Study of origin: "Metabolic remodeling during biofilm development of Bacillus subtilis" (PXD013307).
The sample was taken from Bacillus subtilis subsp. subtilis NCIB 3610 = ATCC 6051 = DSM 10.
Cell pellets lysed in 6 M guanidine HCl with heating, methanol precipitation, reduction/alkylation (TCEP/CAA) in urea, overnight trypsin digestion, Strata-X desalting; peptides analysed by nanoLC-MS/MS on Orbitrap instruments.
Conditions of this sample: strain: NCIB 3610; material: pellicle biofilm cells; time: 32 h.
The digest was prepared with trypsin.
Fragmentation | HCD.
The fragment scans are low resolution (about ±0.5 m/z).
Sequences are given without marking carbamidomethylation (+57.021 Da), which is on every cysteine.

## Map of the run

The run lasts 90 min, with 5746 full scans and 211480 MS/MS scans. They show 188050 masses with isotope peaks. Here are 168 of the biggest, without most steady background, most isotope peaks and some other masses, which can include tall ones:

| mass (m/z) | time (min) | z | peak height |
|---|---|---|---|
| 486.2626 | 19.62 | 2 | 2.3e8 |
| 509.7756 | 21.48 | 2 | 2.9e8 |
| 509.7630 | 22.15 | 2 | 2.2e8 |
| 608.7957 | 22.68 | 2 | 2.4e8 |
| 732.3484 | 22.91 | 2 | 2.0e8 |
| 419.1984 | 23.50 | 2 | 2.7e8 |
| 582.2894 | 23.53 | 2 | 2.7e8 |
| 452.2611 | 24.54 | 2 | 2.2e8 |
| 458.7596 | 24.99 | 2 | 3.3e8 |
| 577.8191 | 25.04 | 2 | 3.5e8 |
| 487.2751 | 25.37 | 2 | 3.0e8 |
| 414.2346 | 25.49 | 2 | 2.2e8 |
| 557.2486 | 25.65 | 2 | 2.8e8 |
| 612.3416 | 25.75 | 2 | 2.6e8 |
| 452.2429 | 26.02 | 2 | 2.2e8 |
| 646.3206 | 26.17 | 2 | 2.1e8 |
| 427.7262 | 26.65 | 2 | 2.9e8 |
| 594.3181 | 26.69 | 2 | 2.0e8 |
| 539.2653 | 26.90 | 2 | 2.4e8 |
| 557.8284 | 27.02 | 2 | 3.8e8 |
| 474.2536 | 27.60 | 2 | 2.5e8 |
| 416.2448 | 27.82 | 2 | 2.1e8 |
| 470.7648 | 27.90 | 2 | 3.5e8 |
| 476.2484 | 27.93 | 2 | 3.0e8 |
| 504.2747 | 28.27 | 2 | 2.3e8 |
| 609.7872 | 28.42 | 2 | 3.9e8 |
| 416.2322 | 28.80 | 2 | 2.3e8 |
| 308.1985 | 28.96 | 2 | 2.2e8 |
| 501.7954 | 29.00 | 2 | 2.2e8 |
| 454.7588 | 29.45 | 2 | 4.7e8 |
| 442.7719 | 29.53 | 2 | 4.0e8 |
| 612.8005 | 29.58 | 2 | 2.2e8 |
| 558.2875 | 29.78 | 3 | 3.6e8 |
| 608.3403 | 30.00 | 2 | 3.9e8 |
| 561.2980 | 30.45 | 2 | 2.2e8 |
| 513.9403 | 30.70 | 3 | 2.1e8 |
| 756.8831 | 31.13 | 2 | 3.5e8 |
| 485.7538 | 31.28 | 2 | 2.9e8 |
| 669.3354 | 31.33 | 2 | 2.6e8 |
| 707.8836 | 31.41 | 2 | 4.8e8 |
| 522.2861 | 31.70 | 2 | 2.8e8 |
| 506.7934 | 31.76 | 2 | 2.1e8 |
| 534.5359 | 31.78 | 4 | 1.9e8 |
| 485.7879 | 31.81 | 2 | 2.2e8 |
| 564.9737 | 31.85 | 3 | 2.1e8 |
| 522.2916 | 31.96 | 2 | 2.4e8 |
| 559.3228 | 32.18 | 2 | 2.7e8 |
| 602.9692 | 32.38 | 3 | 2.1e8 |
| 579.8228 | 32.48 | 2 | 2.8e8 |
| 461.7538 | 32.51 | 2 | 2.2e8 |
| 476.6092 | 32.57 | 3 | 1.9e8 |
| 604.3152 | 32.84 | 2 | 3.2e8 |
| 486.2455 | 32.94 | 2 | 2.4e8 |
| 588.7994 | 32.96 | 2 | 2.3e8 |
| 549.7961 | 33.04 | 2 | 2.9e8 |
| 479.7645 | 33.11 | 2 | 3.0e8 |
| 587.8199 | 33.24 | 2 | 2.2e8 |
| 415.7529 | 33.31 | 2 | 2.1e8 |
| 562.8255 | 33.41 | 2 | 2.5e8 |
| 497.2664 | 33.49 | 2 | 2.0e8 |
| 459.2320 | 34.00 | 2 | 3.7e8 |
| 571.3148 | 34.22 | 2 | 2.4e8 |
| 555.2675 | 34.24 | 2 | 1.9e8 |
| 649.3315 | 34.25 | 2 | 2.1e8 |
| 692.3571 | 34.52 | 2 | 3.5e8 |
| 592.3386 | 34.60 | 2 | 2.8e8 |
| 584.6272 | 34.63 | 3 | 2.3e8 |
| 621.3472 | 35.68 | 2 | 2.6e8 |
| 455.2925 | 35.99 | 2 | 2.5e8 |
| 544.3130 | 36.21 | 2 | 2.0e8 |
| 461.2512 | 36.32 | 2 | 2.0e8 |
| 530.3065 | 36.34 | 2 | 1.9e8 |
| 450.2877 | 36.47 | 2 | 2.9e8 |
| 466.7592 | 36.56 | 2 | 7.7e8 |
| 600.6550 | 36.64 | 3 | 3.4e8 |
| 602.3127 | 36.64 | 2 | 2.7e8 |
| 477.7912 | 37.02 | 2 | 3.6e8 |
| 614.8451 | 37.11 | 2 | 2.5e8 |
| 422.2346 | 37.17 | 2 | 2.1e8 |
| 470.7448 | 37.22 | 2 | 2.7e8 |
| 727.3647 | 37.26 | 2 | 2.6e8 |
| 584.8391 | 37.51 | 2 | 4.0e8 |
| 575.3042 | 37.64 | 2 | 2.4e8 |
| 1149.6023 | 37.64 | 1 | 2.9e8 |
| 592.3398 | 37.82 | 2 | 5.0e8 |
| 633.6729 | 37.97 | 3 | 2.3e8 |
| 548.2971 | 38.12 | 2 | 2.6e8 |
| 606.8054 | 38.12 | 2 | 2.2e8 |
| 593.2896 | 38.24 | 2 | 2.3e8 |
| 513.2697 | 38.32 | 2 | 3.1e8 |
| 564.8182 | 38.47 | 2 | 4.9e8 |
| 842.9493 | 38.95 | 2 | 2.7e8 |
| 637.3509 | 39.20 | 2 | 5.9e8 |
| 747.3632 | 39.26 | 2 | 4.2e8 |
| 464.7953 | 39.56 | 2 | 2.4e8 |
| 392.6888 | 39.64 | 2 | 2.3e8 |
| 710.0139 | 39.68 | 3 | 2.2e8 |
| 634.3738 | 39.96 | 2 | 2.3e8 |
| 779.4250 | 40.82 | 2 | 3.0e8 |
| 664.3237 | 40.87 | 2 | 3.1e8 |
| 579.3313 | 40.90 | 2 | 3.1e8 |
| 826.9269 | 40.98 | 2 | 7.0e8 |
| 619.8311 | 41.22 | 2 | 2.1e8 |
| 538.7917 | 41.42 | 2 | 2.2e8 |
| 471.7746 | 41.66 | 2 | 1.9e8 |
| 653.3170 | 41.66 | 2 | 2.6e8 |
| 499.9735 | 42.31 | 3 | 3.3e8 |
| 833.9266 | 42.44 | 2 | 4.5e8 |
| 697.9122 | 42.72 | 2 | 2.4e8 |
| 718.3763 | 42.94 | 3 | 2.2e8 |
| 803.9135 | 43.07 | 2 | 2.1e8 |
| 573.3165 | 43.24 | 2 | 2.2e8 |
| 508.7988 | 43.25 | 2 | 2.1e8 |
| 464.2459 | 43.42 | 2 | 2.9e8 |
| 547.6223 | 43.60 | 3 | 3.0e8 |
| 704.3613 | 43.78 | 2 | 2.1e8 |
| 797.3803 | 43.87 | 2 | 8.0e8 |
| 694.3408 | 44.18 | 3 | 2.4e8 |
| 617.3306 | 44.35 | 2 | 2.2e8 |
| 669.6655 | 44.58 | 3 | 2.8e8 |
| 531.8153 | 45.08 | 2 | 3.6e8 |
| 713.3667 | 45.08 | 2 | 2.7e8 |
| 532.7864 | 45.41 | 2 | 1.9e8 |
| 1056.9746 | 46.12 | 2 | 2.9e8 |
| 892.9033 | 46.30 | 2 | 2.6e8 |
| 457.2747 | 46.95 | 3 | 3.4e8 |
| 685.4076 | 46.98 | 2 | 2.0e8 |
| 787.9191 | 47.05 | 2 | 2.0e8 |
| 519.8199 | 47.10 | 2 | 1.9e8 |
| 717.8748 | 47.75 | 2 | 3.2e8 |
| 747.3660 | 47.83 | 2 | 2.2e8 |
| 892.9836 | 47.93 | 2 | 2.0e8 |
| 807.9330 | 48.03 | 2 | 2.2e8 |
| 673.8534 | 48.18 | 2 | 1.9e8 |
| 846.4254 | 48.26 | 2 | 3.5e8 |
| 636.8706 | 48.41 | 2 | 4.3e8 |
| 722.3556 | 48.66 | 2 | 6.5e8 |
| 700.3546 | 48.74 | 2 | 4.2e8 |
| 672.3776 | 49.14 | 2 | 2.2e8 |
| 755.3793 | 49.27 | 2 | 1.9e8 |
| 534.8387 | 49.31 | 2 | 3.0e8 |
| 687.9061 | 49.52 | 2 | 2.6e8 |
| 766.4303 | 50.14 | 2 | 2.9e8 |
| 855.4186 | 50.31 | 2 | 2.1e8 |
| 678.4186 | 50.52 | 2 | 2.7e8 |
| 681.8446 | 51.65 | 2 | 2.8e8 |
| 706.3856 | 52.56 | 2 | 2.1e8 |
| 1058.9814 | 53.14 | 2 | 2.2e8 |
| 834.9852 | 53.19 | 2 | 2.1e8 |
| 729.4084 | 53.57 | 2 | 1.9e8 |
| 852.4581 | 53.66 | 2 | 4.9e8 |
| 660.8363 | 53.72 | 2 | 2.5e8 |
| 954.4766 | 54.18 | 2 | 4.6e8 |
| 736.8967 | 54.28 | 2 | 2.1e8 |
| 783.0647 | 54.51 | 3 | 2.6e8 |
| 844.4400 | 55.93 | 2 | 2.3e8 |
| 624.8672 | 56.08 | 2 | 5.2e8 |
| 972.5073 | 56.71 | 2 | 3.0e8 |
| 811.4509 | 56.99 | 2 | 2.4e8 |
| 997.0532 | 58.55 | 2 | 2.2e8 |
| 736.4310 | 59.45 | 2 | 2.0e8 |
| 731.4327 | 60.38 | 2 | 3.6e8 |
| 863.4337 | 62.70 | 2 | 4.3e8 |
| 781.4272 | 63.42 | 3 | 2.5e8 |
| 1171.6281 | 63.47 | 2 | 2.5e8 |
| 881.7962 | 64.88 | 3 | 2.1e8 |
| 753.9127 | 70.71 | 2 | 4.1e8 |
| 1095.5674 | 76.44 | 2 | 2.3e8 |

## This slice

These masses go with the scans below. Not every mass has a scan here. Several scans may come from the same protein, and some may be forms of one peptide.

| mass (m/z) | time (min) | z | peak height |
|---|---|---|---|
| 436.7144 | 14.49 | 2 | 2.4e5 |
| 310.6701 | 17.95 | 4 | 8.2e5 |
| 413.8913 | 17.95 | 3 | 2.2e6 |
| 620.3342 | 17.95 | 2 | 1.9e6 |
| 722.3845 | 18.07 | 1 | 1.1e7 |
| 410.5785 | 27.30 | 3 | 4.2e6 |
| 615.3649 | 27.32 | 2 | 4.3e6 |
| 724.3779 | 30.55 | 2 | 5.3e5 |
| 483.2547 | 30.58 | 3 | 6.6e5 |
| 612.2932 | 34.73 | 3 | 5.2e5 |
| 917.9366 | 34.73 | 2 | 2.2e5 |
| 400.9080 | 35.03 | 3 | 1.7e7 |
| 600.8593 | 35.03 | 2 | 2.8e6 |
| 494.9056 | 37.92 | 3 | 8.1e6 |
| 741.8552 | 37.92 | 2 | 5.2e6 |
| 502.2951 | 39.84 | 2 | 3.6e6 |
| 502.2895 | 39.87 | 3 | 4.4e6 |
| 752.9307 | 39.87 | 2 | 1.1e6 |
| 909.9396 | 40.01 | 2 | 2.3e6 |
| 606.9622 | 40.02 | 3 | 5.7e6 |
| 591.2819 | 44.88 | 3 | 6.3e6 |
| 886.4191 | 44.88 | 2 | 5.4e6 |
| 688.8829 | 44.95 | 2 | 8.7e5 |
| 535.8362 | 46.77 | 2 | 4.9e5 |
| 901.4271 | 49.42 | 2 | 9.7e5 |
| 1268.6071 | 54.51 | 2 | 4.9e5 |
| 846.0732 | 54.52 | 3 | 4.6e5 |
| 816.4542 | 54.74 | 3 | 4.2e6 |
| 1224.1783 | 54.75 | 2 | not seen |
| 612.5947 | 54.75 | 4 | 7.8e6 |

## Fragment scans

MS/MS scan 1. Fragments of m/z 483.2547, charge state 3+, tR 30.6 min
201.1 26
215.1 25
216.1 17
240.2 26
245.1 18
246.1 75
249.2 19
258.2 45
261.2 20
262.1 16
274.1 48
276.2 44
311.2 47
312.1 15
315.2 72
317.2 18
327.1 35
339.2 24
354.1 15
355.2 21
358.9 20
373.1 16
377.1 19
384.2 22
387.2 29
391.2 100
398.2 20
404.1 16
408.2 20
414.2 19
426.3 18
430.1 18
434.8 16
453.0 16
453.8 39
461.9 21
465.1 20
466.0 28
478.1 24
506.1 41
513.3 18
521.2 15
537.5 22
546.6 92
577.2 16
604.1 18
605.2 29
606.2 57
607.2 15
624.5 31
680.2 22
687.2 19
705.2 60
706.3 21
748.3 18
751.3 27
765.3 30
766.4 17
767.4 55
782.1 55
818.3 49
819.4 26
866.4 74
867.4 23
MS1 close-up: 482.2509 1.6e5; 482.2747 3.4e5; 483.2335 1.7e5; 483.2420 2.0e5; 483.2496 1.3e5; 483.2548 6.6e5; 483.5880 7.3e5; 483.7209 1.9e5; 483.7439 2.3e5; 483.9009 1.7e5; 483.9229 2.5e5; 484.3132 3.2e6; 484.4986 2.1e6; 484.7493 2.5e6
Interpreted peaks: 276.2 is y2 +EK | 391.2 is y3 +D | 606.2 is y5 +SK | 705.2 is y6 +V | 818.3 is y7 +I | 311.2 is y8+++ +L | 546.6 is y9++ +C | 624.5 is y11++ +GV | 201.1 is b2 +EA | 258.2 is b3 +G | 240.2 is b3-H2O | 339.2 is b4-H2O | 607.2 is y5 13C | 706.3 is y6 13C | 819.4 is y7 13C
Interpretation: EAGVCLIVSKDEK
Confidence in the match: 0.99
Protein: Homoserine O-acetyltransferase (metAA, P54167)

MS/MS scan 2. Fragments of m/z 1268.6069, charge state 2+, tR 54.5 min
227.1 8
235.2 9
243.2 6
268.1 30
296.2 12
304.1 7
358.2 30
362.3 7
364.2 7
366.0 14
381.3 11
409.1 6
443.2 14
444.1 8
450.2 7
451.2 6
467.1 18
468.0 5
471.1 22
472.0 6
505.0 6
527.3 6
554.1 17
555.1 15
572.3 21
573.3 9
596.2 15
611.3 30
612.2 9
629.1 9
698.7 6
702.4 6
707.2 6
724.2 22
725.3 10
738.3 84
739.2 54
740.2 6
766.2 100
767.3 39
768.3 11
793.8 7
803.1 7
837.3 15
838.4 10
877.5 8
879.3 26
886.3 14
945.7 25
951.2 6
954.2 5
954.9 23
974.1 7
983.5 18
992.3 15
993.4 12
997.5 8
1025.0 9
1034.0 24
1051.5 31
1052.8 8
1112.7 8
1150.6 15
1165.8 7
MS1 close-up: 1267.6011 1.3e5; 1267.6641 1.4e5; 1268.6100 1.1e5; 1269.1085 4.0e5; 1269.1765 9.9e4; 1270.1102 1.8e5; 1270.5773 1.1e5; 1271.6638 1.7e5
Interpreted peaks: 304.1 is y2 +ER | 467.1 is y3 +Y | 596.2 is y4 +E | 724.2 is y5 +Q | 837.3 is y6 +L | 1051.5 is y8 +TL | 471.1 is b4 | 572.3 is b5 +T | 629.1 is b6 +G | 766.2 is b7 +H | 992.3 is b9 +PE | 793.8 is b14++ | 707.2 is y5-NH3 | 554.1 is b5-H2O | 611.3 is b6-H2O | 443.2 is a4 | 738.3 is a7 | 468.0 is y3 13C | 472.0 is b4 13C | 573.3 is b5 13C | 725.3 is y5 13C | 767.3 is b7 13C | 838.4 is y6 13C | 993.4 is b9 13C
Interpretation: [Gln->pyro-Glu]-QVFLTGHPEYDTNTLLQEYER
Confidence in the match: 0.99
Protein: Homoserine O-acetyltransferase (metAA, P54167)

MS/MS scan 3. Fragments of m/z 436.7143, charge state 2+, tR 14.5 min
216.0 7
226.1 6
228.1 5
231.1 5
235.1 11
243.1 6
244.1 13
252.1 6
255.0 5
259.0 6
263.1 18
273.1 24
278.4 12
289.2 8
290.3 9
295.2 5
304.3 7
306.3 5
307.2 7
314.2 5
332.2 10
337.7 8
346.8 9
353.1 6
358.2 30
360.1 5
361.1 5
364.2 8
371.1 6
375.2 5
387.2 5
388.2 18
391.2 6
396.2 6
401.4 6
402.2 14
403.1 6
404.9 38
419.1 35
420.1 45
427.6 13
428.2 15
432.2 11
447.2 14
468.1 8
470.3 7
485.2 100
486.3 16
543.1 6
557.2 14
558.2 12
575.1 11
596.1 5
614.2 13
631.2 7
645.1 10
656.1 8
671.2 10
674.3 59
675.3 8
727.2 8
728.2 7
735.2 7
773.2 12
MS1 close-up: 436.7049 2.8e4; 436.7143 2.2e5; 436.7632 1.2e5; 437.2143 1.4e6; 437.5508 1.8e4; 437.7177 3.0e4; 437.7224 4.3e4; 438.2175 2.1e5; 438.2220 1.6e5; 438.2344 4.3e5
Interpreted peaks: 289.2 is y2 +NR | 388.2 is y3 +V | 485.2 is y4 +P | 614.2 is y5 +E | 259.0 is b3 +GSN | 468.1 is b5-NH3 | 231.1 is a3 | 360.1 is a4 | 427.6 is precursor-H2O++ | 486.3 is y4 13C
Interpretation: GSNEPVNR
Confidence in the match: 0.99
Protein: Homoserine O-acetyltransferase (metAA, P54167)

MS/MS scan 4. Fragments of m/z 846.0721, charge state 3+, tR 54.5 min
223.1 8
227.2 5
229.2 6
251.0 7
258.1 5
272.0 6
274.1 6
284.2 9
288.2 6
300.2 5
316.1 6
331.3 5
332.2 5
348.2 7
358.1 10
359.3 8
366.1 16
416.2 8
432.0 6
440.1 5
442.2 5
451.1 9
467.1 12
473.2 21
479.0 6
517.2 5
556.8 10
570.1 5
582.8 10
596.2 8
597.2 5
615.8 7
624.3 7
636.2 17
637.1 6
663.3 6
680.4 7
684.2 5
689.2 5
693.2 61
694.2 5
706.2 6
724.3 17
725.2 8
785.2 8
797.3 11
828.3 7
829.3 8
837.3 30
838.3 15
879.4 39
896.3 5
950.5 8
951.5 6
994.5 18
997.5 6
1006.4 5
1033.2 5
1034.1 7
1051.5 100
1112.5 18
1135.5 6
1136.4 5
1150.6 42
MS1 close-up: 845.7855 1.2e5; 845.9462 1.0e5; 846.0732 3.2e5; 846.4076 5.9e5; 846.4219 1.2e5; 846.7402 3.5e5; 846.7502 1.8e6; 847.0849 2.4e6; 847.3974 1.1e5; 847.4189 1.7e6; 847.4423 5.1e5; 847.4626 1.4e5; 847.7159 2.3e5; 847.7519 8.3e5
Same neutral mass as scan 2, at another charge and at about the same time. Recurring here: scan 2's y3, y4, y5, y6 and y8.
Interpreted peaks: 467.1 is y3 +YER | 596.2 is y4 +E | 724.3 is y5 +Q | 837.3 is y6 +L | 950.5 is y7 +L | 1051.5 is y8 +T | 358.1 is b3 +[Gln->pyro-Glu]-QVF | 636.2 is b11++ | 725.2 is y5 13C | 838.3 is y6 13C | 951.5 is y7 13C
Interpretation: [Gln->pyro-Glu]-QVFLTGHPEYDTNTLLQEYER
Confidence in the match: 0.99
Protein: Homoserine O-acetyltransferase (metAA, P54167)

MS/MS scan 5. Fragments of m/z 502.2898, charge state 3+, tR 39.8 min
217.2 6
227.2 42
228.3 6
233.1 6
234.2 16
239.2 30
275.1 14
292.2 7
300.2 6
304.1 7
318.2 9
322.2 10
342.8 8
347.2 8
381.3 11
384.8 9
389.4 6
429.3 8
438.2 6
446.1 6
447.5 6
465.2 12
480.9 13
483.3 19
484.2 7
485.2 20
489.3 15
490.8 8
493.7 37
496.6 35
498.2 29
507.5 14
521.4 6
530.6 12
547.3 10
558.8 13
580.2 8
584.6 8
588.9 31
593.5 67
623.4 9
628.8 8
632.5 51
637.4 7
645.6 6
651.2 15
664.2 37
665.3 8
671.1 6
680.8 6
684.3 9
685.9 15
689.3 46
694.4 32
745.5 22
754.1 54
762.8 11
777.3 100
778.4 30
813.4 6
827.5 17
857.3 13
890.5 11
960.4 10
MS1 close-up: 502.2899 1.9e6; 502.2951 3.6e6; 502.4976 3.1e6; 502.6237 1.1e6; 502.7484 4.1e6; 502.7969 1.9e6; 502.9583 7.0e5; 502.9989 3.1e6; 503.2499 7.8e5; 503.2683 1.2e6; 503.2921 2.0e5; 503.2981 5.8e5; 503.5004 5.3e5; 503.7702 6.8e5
Interpreted peaks: 234.2 is y2 +SK | 347.2 is y3 +L | 547.3 is y5 +TV | 684.3 is y6 +H | 342.8 is y6++ | 813.4 is y7 +E | 960.4 is y8 +F | 480.9 is y8++ | 558.8 is y10++ +GV | 632.5 is y11++ +F | 689.3 is y12++ +I | 389.4 is b3 +KIF | 217.2 is y2-NH3 | 530.6 is y9++ or b9++ | 496.6 is precursor-H2O+++
Interpretation: KIFGVFEHTVLSK
Confidence in the match: 0.99
Protein: Homoserine O-acetyltransferase (metAA, P54167)

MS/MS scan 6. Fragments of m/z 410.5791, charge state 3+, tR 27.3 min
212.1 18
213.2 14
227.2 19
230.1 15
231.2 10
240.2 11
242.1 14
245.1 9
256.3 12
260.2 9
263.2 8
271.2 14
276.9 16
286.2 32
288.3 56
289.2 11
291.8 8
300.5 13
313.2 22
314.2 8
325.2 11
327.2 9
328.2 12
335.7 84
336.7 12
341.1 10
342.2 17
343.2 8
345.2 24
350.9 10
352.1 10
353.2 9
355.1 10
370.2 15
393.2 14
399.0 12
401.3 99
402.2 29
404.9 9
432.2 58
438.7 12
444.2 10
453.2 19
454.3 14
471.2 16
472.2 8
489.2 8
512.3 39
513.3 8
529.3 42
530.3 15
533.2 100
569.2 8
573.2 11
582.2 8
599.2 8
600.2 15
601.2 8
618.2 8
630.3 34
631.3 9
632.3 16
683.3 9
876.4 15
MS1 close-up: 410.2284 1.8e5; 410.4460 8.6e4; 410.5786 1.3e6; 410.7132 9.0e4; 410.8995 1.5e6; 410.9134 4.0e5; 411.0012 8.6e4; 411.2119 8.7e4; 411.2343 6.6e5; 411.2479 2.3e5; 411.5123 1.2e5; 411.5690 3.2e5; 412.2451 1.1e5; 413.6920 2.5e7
Interpreted peaks: 288.3 is y2 +LR | 401.3 is y3 +L | 529.3 is y4 +Q | 630.3 is y5 +T | 242.1 is b2 +KI | 370.2 is b3 +Q | 471.2 is b4 +T | 600.2 is b5 +E | 300.5 is b5++ | 271.2 is y2-NH3 | 512.3 is y4-NH3 | 453.2 is b4-H2O | 582.2 is b5-H2O | 342.2 is b6-H2O++ or a3 | 404.9 is precursor-H2O+++ | 402.2 is y3 13C | 513.3 is y4-NH3 13C | 530.3 is y4 13C | 601.2 is b5 13C | 631.3 is y5 13C
Interpretation: KIQTETQLLR
Confidence in the match: 0.99
Protein: Homoserine O-acetyltransferase (metAA, P54167)

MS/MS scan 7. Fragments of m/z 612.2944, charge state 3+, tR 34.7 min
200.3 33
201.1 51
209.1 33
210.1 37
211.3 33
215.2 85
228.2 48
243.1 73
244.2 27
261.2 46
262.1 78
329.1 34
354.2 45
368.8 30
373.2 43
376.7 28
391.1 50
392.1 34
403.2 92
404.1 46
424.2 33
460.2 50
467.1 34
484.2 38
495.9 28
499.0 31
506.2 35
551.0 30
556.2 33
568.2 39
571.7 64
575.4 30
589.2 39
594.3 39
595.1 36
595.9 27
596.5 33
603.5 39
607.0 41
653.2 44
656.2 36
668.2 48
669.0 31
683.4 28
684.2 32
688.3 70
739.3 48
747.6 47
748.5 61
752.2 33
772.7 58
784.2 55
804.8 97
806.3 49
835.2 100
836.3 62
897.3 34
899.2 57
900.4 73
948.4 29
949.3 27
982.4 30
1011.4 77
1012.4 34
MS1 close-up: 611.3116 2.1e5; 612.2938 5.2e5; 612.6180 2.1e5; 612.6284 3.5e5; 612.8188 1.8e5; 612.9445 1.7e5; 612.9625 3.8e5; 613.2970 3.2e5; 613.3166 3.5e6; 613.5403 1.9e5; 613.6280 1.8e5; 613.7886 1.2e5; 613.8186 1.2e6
Interpreted peaks: 262.1 is y2 +SR | 391.1 is y3 +E | 506.2 is y4 +D | 653.2 is y5 +M[Oxidation] | 752.2 is y6 +V | 376.7 is y6++ | 575.4 is y9++ +HIF | 683.4 is y11++ +SE | 804.8 is y13++ +LE | 228.2 is b2 +QV
Interpretation: QVLESEHIFVM[Oxidation]DESR
Confidence in the match: 0.99
Protein: Homoserine O-acetyltransferase (metAA, P54167)

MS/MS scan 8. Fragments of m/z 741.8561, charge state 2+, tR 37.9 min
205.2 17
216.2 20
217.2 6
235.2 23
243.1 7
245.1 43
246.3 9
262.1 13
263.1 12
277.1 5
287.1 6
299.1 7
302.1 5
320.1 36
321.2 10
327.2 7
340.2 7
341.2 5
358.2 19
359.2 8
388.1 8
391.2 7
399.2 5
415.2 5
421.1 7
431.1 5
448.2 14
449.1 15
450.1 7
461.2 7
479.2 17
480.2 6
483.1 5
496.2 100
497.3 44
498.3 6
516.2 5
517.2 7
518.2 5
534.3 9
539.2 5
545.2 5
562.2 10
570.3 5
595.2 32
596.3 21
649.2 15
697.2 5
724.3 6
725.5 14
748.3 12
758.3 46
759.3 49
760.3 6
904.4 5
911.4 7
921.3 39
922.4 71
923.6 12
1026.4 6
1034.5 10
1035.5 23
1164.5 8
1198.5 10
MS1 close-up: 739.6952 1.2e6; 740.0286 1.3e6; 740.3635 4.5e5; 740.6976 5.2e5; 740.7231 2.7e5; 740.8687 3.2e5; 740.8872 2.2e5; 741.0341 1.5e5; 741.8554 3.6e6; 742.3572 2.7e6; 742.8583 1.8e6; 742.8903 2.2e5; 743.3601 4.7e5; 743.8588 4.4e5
Interpreted peaks: 262.1 is y2 +SR | 399.2 is y3 +H | 496.2 is y4 +P | 595.2 is y5 +V | 758.3 is y6 +Y | 921.3 is y7 +Y | 461.2 is y7++ | 1034.5 is y8 +L | 205.2 is b2 +GF | 320.1 is b3 +D | 449.1 is b4 +E | 562.2 is b5 +L | 725.5 is b6 +Y | 245.1 is y2-NH3 | 479.2 is y4-NH3 | 904.4 is y7-NH3 | 302.1 is b3-H2O | 431.1 is b4-H2O | 421.1 is a4 | 534.3 is a5 | 480.2 is y4-NH3 13C | 497.3 is y4 13C
Interpretation: GFDELYYVPHSR
Confidence in the match: 0.99
Protein: Homoserine O-acetyltransferase (metAA, P54167)

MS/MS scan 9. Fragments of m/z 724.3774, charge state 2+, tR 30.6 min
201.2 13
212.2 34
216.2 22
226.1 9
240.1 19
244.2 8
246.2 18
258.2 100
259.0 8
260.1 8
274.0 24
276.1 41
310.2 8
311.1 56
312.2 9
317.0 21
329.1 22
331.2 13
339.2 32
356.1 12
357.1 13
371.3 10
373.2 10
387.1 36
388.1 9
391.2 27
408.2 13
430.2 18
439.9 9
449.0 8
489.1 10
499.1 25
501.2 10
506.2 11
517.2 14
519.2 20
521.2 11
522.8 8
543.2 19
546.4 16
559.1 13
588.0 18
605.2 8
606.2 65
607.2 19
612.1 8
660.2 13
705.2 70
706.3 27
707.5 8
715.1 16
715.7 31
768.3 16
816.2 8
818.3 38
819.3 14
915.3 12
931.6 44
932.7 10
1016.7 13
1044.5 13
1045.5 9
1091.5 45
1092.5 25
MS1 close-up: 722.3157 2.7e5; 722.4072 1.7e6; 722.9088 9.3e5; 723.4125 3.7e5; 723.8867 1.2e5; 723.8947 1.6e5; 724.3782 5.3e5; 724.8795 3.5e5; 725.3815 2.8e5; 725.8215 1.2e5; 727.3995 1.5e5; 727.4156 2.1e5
Same neutral mass as scan 1, in a different charge state and at about the same time. The peaks in common include that scan's b2, b3, y2, y3, y5, y6, y7 and y9++.
Interpreted peaks: 276.1 is y2 +EK | 391.2 is y3 +D | 519.2 is y4 +K | 606.2 is y5 +S | 705.2 is y6 +V | 818.3 is y7 +I | 931.6 is y8 +L | 1091.5 is y9 +C | 546.4 is y9++ | 201.2 is b2 +EA | 258.2 is b3 +G | 357.1 is b4 +V | 517.2 is b5 +C | 501.2 is y4-H2O | 240.1 is b3-H2O | 339.2 is b4-H2O | 499.1 is b5-H2O | 329.1 is a4 | 489.1 is a5 | 715.7 is precursor-H2O++ | 607.2 is y5 13C | 706.3 is y6 13C | 819.3 is y7 13C | 932.7 is y8 13C | 1092.5 is y9 13C
Interpretation: EAGVCLIVSKDEK
Confidence in the match: 0.99
Protein: Homoserine O-acetyltransferase (metAA, P54167)

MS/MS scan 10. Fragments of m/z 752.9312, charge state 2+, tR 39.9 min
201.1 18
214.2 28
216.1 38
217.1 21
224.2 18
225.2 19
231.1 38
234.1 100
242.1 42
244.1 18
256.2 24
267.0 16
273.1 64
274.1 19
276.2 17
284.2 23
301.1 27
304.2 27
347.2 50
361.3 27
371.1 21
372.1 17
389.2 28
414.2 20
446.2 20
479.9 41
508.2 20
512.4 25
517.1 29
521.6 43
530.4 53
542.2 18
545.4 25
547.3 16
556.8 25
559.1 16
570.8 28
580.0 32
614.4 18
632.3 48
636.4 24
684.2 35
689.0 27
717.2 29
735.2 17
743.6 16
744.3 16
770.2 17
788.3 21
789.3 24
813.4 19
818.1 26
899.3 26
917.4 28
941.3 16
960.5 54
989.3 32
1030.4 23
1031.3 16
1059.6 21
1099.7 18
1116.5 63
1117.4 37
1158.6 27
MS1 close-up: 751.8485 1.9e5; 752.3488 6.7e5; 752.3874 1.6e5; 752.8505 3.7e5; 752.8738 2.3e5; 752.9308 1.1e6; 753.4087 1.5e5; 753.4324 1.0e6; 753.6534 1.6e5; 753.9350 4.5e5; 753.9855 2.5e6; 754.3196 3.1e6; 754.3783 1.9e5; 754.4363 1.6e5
Same neutral mass as scan 5, in a different charge state and at about the same time. Recurring here: scan 5's y2, y3, y5, y6, y7, y8, y11++ and y12++.
Interpreted peaks: 234.1 is y2 +SK | 347.2 is y3 +L | 547.3 is y5 +TV | 684.2 is y6 +H | 813.4 is y7 +E | 960.5 is y8 +F | 1059.6 is y9 +V | 1116.5 is y10 +G | 632.3 is y11++ +F | 689.0 is y12++ +I | 242.1 is b2 +KI | 389.2 is b3 +F | 545.4 is b5 +GV | 479.9 is b8++ +FEH | 1158.6 is b10 +TV | 580.0 is b10++ | 216.1 is y2-H2O | 224.2 is b2-H2O | 225.2 is b2-NH3 | 371.1 is b3-H2O | 214.2 is a2 | 361.3 is a3 | 446.2 is b4 or y4 | 530.4 is y9++ or b9++ | 1117.4 is y10 13C
Interpretation: KIFGVFEHTVLSK
Confidence in the match: 0.99
Protein: Homoserine O-acetyltransferase (metAA, P54167)

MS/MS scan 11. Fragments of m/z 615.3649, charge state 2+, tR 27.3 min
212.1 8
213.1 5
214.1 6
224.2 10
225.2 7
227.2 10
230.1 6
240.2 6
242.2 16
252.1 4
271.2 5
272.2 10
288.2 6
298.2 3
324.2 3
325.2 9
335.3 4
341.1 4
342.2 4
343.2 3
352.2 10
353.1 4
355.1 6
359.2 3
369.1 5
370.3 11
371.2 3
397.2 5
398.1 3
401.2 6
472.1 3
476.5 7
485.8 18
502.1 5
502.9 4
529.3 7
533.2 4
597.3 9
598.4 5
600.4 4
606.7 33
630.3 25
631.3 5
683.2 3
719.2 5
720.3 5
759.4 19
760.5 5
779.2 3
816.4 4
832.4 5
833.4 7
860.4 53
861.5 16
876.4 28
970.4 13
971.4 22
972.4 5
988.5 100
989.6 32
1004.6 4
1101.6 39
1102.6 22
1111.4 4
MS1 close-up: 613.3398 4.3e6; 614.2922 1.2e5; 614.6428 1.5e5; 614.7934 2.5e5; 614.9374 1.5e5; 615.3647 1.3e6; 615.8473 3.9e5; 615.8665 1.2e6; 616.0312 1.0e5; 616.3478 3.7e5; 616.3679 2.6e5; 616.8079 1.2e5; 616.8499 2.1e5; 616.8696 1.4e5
The same neutral mass as scan 6, in a different charge state and at about the same time. Recurring here: scan 6's b2, b3, b5, y2, y3, y4 and y5.
Interpreted peaks: 288.2 is y2 +LR | 401.2 is y3 +L | 529.3 is y4 +Q | 630.3 is y5 +T | 759.4 is y6 +E | 860.4 is y7 +T | 988.5 is y8 +Q | 1101.6 is y9 +I | 242.2 is b2 +KI | 370.3 is b3 +Q | 600.4 is b5 +TE | 271.2 is y2-NH3 | 970.4 is y8-H2O | 971.4 is y8-NH3 | 485.8 is y8-H2O++ | 224.2 is b2-H2O | 352.2 is b3-H2O | 683.2 is b6-H2O | 214.1 is a2 | 342.2 is a3 | 606.7 is precursor-H2O++ | 371.2 is b3 13C | 631.3 is y5 13C | 760.5 is y6 13C | 861.5 is y7 13C | 972.4 is y8-NH3 13C | 989.6 is y8 13C | 1102.6 is y9 13C
Interpretation: KIQTETQLLR
Confidence in the match: 0.99
Protein: Homoserine O-acetyltransferase (metAA, P54167)

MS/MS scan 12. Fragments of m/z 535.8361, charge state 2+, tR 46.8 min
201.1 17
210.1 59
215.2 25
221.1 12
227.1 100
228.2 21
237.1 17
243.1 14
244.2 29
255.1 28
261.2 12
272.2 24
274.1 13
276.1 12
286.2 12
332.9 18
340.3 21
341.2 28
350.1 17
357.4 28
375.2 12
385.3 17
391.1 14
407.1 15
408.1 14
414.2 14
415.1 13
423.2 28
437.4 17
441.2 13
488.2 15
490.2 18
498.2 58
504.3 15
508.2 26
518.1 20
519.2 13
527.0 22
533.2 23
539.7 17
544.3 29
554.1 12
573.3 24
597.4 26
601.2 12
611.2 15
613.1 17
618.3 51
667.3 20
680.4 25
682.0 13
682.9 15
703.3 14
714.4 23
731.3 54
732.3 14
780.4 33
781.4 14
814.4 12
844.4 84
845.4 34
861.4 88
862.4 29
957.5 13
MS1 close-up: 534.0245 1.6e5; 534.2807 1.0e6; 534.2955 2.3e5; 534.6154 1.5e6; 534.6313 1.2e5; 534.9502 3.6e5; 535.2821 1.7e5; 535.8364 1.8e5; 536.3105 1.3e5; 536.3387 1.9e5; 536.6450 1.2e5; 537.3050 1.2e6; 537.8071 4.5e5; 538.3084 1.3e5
Interpreted peaks: 244.2 is y2 +PK | 391.1 is y3 +M[Oxidation] | 504.3 is y4 +L | 618.3 is y5 +N | 731.3 is y6 +L | 844.4 is y7 +I | 957.5 is y8 +I | 227.1 is b2 +II | 340.3 is b3 +I | 680.4 is b6 +LNL | 601.2 is y5-NH3 | 714.4 is y6-NH3 | 527.0 is precursor-H2O++ | 732.3 is y6 13C | 845.4 is y7 13C
Interpretation: IIILNLM[Oxidation]PK
Confidence in the match: 0.99
Protein: Homoserine O-acetyltransferase (metAA, P54167)

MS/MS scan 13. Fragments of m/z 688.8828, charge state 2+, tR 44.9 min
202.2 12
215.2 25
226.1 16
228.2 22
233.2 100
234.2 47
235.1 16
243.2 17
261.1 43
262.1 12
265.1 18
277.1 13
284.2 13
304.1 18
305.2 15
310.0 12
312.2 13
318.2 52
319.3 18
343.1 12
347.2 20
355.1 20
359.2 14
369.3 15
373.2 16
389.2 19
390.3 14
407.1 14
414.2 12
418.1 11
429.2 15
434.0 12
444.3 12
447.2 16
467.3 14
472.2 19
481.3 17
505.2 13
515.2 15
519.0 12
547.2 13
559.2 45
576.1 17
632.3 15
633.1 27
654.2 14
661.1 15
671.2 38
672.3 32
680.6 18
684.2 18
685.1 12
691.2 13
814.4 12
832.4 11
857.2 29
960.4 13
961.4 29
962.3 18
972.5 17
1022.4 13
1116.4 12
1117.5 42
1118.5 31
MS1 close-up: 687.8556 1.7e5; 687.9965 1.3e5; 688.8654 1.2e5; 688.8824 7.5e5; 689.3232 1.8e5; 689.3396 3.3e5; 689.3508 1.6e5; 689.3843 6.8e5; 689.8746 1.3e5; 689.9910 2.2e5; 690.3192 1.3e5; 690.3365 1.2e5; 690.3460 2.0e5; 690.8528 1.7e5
Against scan 5, this peptide measures about 128.10 Da lighter. Recurring here: that scan's y3, y5, y6, y8, y10++ and y11++. Moved by the same mass: scan 5's b3 to 261.1 (b2 here).
Interpreted peaks: 347.2 is y3 +LSK | 547.2 is y5 +TV | 684.2 is y6 +H | 960.4 is y8 +FE | 1116.4 is y10 +GV | 559.2 is y10++ | 632.3 is y11++ +F | 261.1 is b2 +IF | 318.2 is b3 +G | 429.2 is y4-NH3 | 233.2 is a2 | 389.2 is a4
Interpretation: IFGVFEHTVLSK
Confidence in the match: 0.99
Protein: Homoserine O-acetyltransferase (metAA, P54167)

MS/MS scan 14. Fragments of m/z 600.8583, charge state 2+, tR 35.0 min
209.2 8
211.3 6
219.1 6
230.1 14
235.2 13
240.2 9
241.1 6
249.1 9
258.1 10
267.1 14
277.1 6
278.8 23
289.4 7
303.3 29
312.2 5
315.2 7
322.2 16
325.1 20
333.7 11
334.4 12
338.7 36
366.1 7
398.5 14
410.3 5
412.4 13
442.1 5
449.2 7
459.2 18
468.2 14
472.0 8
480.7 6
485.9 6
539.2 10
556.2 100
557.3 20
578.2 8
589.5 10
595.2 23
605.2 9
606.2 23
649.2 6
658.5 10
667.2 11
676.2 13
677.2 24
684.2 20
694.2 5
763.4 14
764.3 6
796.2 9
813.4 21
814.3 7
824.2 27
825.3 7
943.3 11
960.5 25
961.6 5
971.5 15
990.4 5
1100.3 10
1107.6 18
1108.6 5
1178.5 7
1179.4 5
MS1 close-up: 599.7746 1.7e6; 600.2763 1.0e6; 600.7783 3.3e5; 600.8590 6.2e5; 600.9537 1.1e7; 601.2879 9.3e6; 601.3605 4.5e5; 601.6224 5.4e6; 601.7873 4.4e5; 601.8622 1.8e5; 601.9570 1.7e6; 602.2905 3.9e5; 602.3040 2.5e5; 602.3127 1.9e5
Interpreted peaks: 315.2 is y3 +PAK | 333.7 is y6++ +THL | 763.4 is y7 +P | 990.4 is y9 +NI | 211.3 is b2 +PI | 325.1 is b3 +N | 649.2 is y6-NH3 | 764.3 is y7 13C
Interpretation: PINIPTHLPAK
Confidence in the match: 0.90
Protein: Homoserine O-acetyltransferase (metAA, P54167)

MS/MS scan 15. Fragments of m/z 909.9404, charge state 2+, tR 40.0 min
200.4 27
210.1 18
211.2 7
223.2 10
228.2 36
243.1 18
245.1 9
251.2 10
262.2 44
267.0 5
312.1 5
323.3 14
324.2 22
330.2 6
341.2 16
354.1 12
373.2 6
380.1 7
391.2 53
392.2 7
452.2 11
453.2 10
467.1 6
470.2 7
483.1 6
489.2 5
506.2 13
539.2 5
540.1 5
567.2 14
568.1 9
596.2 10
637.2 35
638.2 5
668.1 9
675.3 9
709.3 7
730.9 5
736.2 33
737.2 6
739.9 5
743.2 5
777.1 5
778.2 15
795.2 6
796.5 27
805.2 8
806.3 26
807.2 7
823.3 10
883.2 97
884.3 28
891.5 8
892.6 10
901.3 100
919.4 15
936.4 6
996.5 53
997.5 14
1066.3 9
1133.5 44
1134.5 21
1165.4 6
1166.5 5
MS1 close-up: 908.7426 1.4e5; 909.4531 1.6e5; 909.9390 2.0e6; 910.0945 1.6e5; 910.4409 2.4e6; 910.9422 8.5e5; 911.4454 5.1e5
Compared with scan 7, this peptide measures about 16.00 Da lighter. Recurring here: that scan's b2, y2, y3 and y4. Moved by the same mass, divided by the ion's charge: scan 7's y5 to 637.2, y6 to 736.2, y9++ to 567.2, y11++ to 675.3, y13++ to 796.5.
Interpreted peaks: 262.2 is y2 +SR | 391.2 is y3 +E | 506.2 is y4 +D | 637.2 is y5 +M | 736.2 is y6 +V | 883.2 is y7 +F | 996.5 is y8 +I | 1133.5 is y9 +H | 567.2 is y9++ | 675.3 is y11++ +SE | 739.9 is y12++ +E | 796.5 is y13++ +L | 228.2 is b2 +QV | 341.2 is b3 +L | 470.2 is b4 +E | 823.3 is b7 +SEH | 936.4 is b8 +I | 245.1 is y2-NH3 | 373.2 is y3-H2O | 489.2 is y4-NH3 | 210.1 is b2-H2O | 323.3 is b3-H2O | 324.2 is b3-NH3 | 452.2 is b4-H2O | 539.2 is b5-H2O | 668.1 is b6-H2O | 805.2 is b7-H2O | 806.3 is b7-NH3 | 919.4 is b8-NH3 | 1165.4 is b10-NH3 | 901.3 is precursor-H2O++ | 392.2 is y3 13C | 638.2 is y5 13C | 737.2 is y6 13C | 807.2 is b7-NH3 13C | 884.3 is y7 13C | 997.5 is y8 13C | 1134.5 is y9 13C | 1166.5 is b10-NH3 13C
Interpretation: QVLESEHIFVMDESR
Confidence in the match: 0.99
Protein: Homoserine O-acetyltransferase (metAA, P54167)

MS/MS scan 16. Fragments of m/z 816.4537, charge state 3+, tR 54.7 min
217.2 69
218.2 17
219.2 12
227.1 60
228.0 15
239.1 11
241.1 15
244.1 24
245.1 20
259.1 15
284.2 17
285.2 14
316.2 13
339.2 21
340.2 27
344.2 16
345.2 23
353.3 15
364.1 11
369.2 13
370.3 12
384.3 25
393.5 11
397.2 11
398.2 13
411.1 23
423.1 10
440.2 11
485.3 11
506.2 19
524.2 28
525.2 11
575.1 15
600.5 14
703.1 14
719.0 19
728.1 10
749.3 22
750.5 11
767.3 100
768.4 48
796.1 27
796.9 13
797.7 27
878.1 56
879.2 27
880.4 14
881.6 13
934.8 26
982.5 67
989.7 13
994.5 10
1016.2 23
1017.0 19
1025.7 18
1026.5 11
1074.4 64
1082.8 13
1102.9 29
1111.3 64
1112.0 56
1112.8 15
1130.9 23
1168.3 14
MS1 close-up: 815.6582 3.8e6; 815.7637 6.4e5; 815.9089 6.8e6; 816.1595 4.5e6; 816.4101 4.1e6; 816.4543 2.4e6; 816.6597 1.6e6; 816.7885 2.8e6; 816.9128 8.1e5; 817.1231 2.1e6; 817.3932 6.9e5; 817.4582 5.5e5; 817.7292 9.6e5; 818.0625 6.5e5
Interpreted peaks: 244.1 is y2 +PK | 345.2 is y3 +T | 767.3 is y7 | 384.3 is y7++ | 982.5 is y17++ | 1025.7 is y18++ +S | 1082.8 is y19++ +N | 1111.3 is y20++ +G | 227.1 is b2 +LL | 284.2 is b3 +G | 398.2 is b4 +N | 485.3 is b5 +S | 728.1 is b13++ | 749.3 is y7-H2O | 719.0 is b13-H2O++ | 750.5 is y7-H2O 13C | 768.4 is y7 13C
Interpretation: LLGNSPLQVHFTFLIPSTHTPK
Confidence in the match: 0.90
Protein: Homoserine O-acetyltransferase (metAA, P54167)

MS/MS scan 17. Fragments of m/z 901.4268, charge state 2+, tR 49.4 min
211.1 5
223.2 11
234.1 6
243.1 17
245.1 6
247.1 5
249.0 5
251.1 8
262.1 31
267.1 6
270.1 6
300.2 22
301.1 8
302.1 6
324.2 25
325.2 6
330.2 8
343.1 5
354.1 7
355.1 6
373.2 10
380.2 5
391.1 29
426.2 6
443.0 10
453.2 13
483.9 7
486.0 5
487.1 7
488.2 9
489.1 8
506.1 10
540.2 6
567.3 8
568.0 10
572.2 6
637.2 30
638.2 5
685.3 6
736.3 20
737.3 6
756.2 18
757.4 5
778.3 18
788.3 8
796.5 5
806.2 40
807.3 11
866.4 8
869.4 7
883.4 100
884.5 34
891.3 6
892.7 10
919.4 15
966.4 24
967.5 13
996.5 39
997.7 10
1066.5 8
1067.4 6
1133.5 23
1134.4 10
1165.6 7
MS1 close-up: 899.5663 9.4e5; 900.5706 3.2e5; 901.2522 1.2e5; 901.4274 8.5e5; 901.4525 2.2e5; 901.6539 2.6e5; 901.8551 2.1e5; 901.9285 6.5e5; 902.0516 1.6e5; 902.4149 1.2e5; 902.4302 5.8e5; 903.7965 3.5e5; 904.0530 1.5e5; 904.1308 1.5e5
Compared with scan 15, the neutral mass is about 17.03 Da lighter. The peaks in common include that scan's y4, y5, y6, y7, y8, y9, y9++ and y13++. Shifted by that mass: that scan's b2 to 211.1, b3 to 324.2, b4 to 453.2, b7 to 806.2, b8 to 919.4.
Interpreted peaks: 262.1 is y2 +SR | 391.1 is y3 +E | 506.1 is y4 +D | 637.2 is y5 +M | 736.3 is y6 +V | 883.4 is y7 +F | 996.5 is y8 +I | 1133.5 is y9 +H | 567.3 is y9++ | 796.5 is y13++ | 211.1 is b2 +[Gln->pyro-Glu]-QV | 324.2 is b3 +L | 453.2 is b4 +E | 540.2 is b5 +S | 806.2 is b7 +EH | 919.4 is b8 +I | 1066.5 is b9 +F | 1165.6 is b10 +V | 245.1 is y2-NH3 | 373.2 is y3-H2O | 488.2 is y4-H2O | 866.4 is y7-NH3 | 788.3 is b7-H2O | 778.3 is a7 | 892.7 is precursor-H2O++ | 638.2 is y5 13C | 737.3 is y6 13C | 807.3 is b7 13C | 884.5 is y7 13C | 1067.4 is b9 13C | 1134.4 is y9 13C
Interpretation: [Gln->pyro-Glu]-QVLESEHIFVMDESR
Confidence in the match: 0.99
Protein: Homoserine O-acetyltransferase (metAA, P54167)

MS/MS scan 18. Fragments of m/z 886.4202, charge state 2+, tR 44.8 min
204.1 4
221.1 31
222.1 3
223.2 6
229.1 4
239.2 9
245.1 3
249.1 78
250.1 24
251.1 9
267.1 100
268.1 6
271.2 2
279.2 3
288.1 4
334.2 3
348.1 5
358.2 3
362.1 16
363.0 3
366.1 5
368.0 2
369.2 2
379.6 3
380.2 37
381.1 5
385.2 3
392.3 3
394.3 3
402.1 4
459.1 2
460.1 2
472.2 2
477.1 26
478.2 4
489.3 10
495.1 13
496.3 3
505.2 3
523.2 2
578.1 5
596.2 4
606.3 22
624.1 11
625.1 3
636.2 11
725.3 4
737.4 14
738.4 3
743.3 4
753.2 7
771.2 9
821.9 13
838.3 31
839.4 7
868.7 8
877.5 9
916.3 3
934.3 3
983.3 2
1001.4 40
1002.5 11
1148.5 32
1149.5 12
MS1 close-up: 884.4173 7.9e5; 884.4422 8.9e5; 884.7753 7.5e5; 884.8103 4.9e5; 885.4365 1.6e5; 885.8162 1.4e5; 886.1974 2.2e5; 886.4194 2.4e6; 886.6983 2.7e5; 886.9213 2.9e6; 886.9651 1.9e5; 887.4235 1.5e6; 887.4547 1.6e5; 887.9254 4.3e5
Interpreted peaks: 288.1 is y2 +IR | 402.1 is y3 +N | 489.3 is y4 +S | 636.2 is y5 +F | 737.4 is y6 +T | 838.3 is y7 +T | 1001.4 is y8 +Y | 1148.5 is y9 +F | 821.9 is y13++ | 267.1 is b2 +EH | 380.2 is b3 +L | 495.1 is b4 +D | 624.1 is b5 +E | 771.2 is b6 +F | 934.3 is b7 +Y | 271.2 is y2-NH3 | 385.2 is y3-NH3 | 472.2 is y4-NH3 | 983.3 is y8-H2O | 249.1 is b2-H2O | 362.1 is b3-H2O | 477.1 is b4-H2O | 753.2 is b6-H2O | 916.3 is b7-H2O | 239.2 is a2 | 596.2 is a5 | 743.3 is a6 | 877.5 is precursor-H2O++ | 363.0 is b3-H2O 13C | 381.1 is b3 13C | 478.2 is b4-H2O 13C | 496.3 is b4 13C | 625.1 is b5 13C | 738.4 is y6 13C | 839.4 is y7 13C | 1002.5 is y8 13C | 1149.5 is y9 13C
Interpretation: EHLDEFYTTFSNIR
Confidence in the match: 0.99
Protein: Homoserine O-acetyltransferase (metAA, P54167)

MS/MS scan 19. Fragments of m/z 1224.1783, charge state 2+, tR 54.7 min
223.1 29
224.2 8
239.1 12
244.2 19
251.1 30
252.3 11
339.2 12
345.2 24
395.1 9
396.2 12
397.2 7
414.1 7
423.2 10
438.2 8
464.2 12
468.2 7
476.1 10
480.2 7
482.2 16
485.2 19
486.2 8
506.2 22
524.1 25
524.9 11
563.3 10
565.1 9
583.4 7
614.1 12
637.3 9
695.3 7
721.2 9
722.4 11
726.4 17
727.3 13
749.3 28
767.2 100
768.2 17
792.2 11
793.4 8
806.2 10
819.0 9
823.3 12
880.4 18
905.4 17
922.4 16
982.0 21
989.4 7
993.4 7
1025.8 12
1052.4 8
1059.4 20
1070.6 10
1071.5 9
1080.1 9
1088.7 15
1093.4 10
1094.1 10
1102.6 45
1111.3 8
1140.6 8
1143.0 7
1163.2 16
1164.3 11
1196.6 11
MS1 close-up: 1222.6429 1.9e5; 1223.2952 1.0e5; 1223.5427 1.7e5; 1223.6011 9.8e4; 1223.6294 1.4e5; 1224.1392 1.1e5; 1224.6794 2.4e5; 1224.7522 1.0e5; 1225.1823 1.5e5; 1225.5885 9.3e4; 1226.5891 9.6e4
The same neutral mass as scan 16, in a different charge state and at about the same time. Recurring here: that scan's b5, y2, y3, y7, y17++ and y20++.
Interpreted peaks: 244.2 is y2 +PK | 345.2 is y3 +T | 482.2 is y4 +H | 583.4 is y5 +T | 767.2 is y7 +PS | 880.4 is y8 +I | 993.4 is y9 +L | 1140.6 is y10 +F | 982.0 is y17++ | 1111.3 is y20++ +GNS | 485.2 is b5 | 695.3 is b7 +PL | 823.3 is b8 +Q | 922.4 is b9 +V | 1059.4 is b10 +H | 1102.6 is b20++ | 464.2 is y4-H2O | 749.3 is y7-H2O | 468.2 is b5-NH3 | 905.4 is b9-NH3 | 486.2 is b5 13C | 768.2 is y7 13C
Interpretation: LLGNSPLQVHFTFLIPSTHTPK
Confidence in the match: 0.99
Protein: Homoserine O-acetyltransferase (metAA, P54167)

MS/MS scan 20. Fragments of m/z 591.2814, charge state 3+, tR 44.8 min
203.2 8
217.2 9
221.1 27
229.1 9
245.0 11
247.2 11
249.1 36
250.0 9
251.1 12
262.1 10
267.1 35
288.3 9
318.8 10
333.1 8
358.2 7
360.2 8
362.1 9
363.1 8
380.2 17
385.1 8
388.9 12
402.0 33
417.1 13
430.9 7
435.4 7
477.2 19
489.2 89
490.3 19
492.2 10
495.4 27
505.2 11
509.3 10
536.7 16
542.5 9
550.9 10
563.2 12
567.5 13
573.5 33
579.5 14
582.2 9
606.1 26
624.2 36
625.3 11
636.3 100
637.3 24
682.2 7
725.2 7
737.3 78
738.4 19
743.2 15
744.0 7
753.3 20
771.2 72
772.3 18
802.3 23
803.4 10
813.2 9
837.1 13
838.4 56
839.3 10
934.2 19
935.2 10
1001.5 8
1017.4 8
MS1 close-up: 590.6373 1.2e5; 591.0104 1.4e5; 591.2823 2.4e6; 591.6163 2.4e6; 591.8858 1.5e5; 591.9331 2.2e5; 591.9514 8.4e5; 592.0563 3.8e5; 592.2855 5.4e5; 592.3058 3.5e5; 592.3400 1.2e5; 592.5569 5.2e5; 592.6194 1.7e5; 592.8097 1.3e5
Same neutral mass as scan 18, at another charge and at about the same time. Recurring here: scan 18's b7, y2, y3, y4, y5, y6, y7 and y8.
Interpreted peaks: 288.3 is y2 +IR | 402.0 is y3 +N | 489.2 is y4 +S | 245.0 is y4++ | 636.3 is y5 +F | 318.8 is y5++ | 737.3 is y6 +T | 838.4 is y7 +T | 1001.5 is y8 +Y | 267.1 is b2 +EH | 380.2 is b3 +L | 624.2 is b5 +DE | 771.2 is b6 +F | 934.2 is b7 +Y | 385.1 is y3-NH3 | 249.1 is b2-H2O | 362.1 is b3-H2O | 477.2 is b4-H2O | 606.1 is b5-H2O | 1017.4 is b8-H2O | 509.3 is b8-H2O++ | 743.2 is a6 or b12++ | 753.3 is y12++ or b6-H2O | 490.3 is y4 13C | 625.3 is b5 13C | 637.3 is y5 13C | 738.4 is y6 13C | 772.3 is b6 13C | 839.3 is y7 13C | 935.2 is b7 13C
Interpretation: EHLDEFYTTFSNIR
Confidence in the match: 0.99
Protein: Homoserine O-acetyltransferase (metAA, P54167)

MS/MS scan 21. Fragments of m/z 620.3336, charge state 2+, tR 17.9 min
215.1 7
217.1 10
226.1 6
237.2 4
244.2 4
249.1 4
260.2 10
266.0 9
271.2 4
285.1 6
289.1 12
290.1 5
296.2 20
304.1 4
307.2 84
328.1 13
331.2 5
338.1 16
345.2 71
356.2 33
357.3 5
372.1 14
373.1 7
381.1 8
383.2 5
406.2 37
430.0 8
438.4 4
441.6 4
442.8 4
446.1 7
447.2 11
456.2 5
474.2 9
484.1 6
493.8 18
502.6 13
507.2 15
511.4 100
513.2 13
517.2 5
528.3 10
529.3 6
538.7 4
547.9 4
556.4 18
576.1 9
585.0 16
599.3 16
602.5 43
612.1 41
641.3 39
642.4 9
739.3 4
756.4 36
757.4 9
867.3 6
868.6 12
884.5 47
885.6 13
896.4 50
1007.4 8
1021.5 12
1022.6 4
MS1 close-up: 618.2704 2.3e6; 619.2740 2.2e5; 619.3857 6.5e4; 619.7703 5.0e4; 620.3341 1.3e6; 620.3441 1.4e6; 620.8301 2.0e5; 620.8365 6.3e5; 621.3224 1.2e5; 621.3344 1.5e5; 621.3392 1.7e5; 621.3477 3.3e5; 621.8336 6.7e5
Interpreted peaks: 372.1 is y3 +PQK | 528.3 is y4 +R | 641.3 is y5 +I | 756.4 is y6 +D | 884.5 is y7 +Q | 442.8 is y7++ | 1021.5 is y8 +H | 511.4 is y8++ | 585.0 is y9++ +F | 356.2 is b3 +AFH | 484.1 is b4 +Q | 599.3 is b5 +D | 868.6 is b7 +IR | 739.3 is y6-NH3 | 867.3 is y7-NH3 | 338.1 is b3-H2O | 328.1 is a3 | 456.2 is a4 | 357.3 is b3 13C | 642.4 is y5 13C | 757.4 is y6 13C | 885.6 is y7 13C | 1022.6 is y8 13C
Interpretation: AFHQDIRPQK
Confidence in the match: 0.99
Protein: Homoserine O-acetyltransferase (metAA, P54167)

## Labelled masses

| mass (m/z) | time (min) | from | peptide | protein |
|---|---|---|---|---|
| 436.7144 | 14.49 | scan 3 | GSNEPVNR | metAA |
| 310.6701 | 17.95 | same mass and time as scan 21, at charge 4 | AFHQDIRPQK | metAA |
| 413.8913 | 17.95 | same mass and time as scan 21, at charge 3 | AFHQDIRPQK | metAA |
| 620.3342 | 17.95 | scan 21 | AFHQDIRPQK | metAA |
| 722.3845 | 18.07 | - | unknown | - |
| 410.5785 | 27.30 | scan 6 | KIQTETQLLR | metAA |
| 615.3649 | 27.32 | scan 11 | KIQTETQLLR | metAA |
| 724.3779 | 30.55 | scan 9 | EAGVCLIVSKDEK | metAA |
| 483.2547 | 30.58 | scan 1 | EAGVCLIVSKDEK | metAA |
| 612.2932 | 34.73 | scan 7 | QVLESEHIFVM[Oxidation]DESR | metAA |
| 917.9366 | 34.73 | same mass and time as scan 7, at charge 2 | QVLESEHIFVM[Oxidation]DESR | metAA |
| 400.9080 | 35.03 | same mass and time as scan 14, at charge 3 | PINIPTHLPAK | metAA |
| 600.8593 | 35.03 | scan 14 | PINIPTHLPAK | metAA |
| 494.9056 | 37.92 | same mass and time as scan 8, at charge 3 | GFDELYYVPHSR | metAA |
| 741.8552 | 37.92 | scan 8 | GFDELYYVPHSR | metAA |
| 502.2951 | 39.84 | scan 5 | KIFGVFEHTVLSK | metAA |
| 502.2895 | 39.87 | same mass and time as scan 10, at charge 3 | KIFGVFEHTVLSK | metAA |
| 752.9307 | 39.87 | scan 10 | KIFGVFEHTVLSK | metAA |
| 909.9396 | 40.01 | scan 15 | QVLESEHIFVMDESR | metAA |
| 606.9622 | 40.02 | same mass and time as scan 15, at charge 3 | QVLESEHIFVMDESR | metAA |
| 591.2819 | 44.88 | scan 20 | EHLDEFYTTFSNIR | metAA |
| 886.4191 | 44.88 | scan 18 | EHLDEFYTTFSNIR | metAA |
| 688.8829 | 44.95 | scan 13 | IFGVFEHTVLSK | metAA |
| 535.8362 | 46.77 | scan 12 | IIILNLM[Oxidation]PK | metAA |
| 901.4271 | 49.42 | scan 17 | [Gln->pyro-Glu]-QVLESEHIFVMDESR | metAA |
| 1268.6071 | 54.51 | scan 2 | [Gln->pyro-Glu]-QVFLTGHPEYDTNTLLQEYER | metAA |
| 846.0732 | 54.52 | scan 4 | [Gln->pyro-Glu]-QVFLTGHPEYDTNTLLQEYER | metAA |
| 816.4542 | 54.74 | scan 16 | LLGNSPLQVHFTFLIPSTHTPK | metAA |
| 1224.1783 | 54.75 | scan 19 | LLGNSPLQVHFTFLIPSTHTPK | metAA |
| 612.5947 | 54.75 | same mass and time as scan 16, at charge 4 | LLGNSPLQVHFTFLIPSTHTPK | metAA |

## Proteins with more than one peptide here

- Scans 1, 2, 3, 4, 5, 6, 7, 8, 9, 10, 11, 12, 13, 14, 15, 16, 17, 18, 19, 20 and 21: 13 peptides of Homoserine O-acetyltransferase (metAA, P54167). These scans cover residues 2-78, 83-96, 163-175, 182-193, 216-249 and 268-275 of its 301 residues.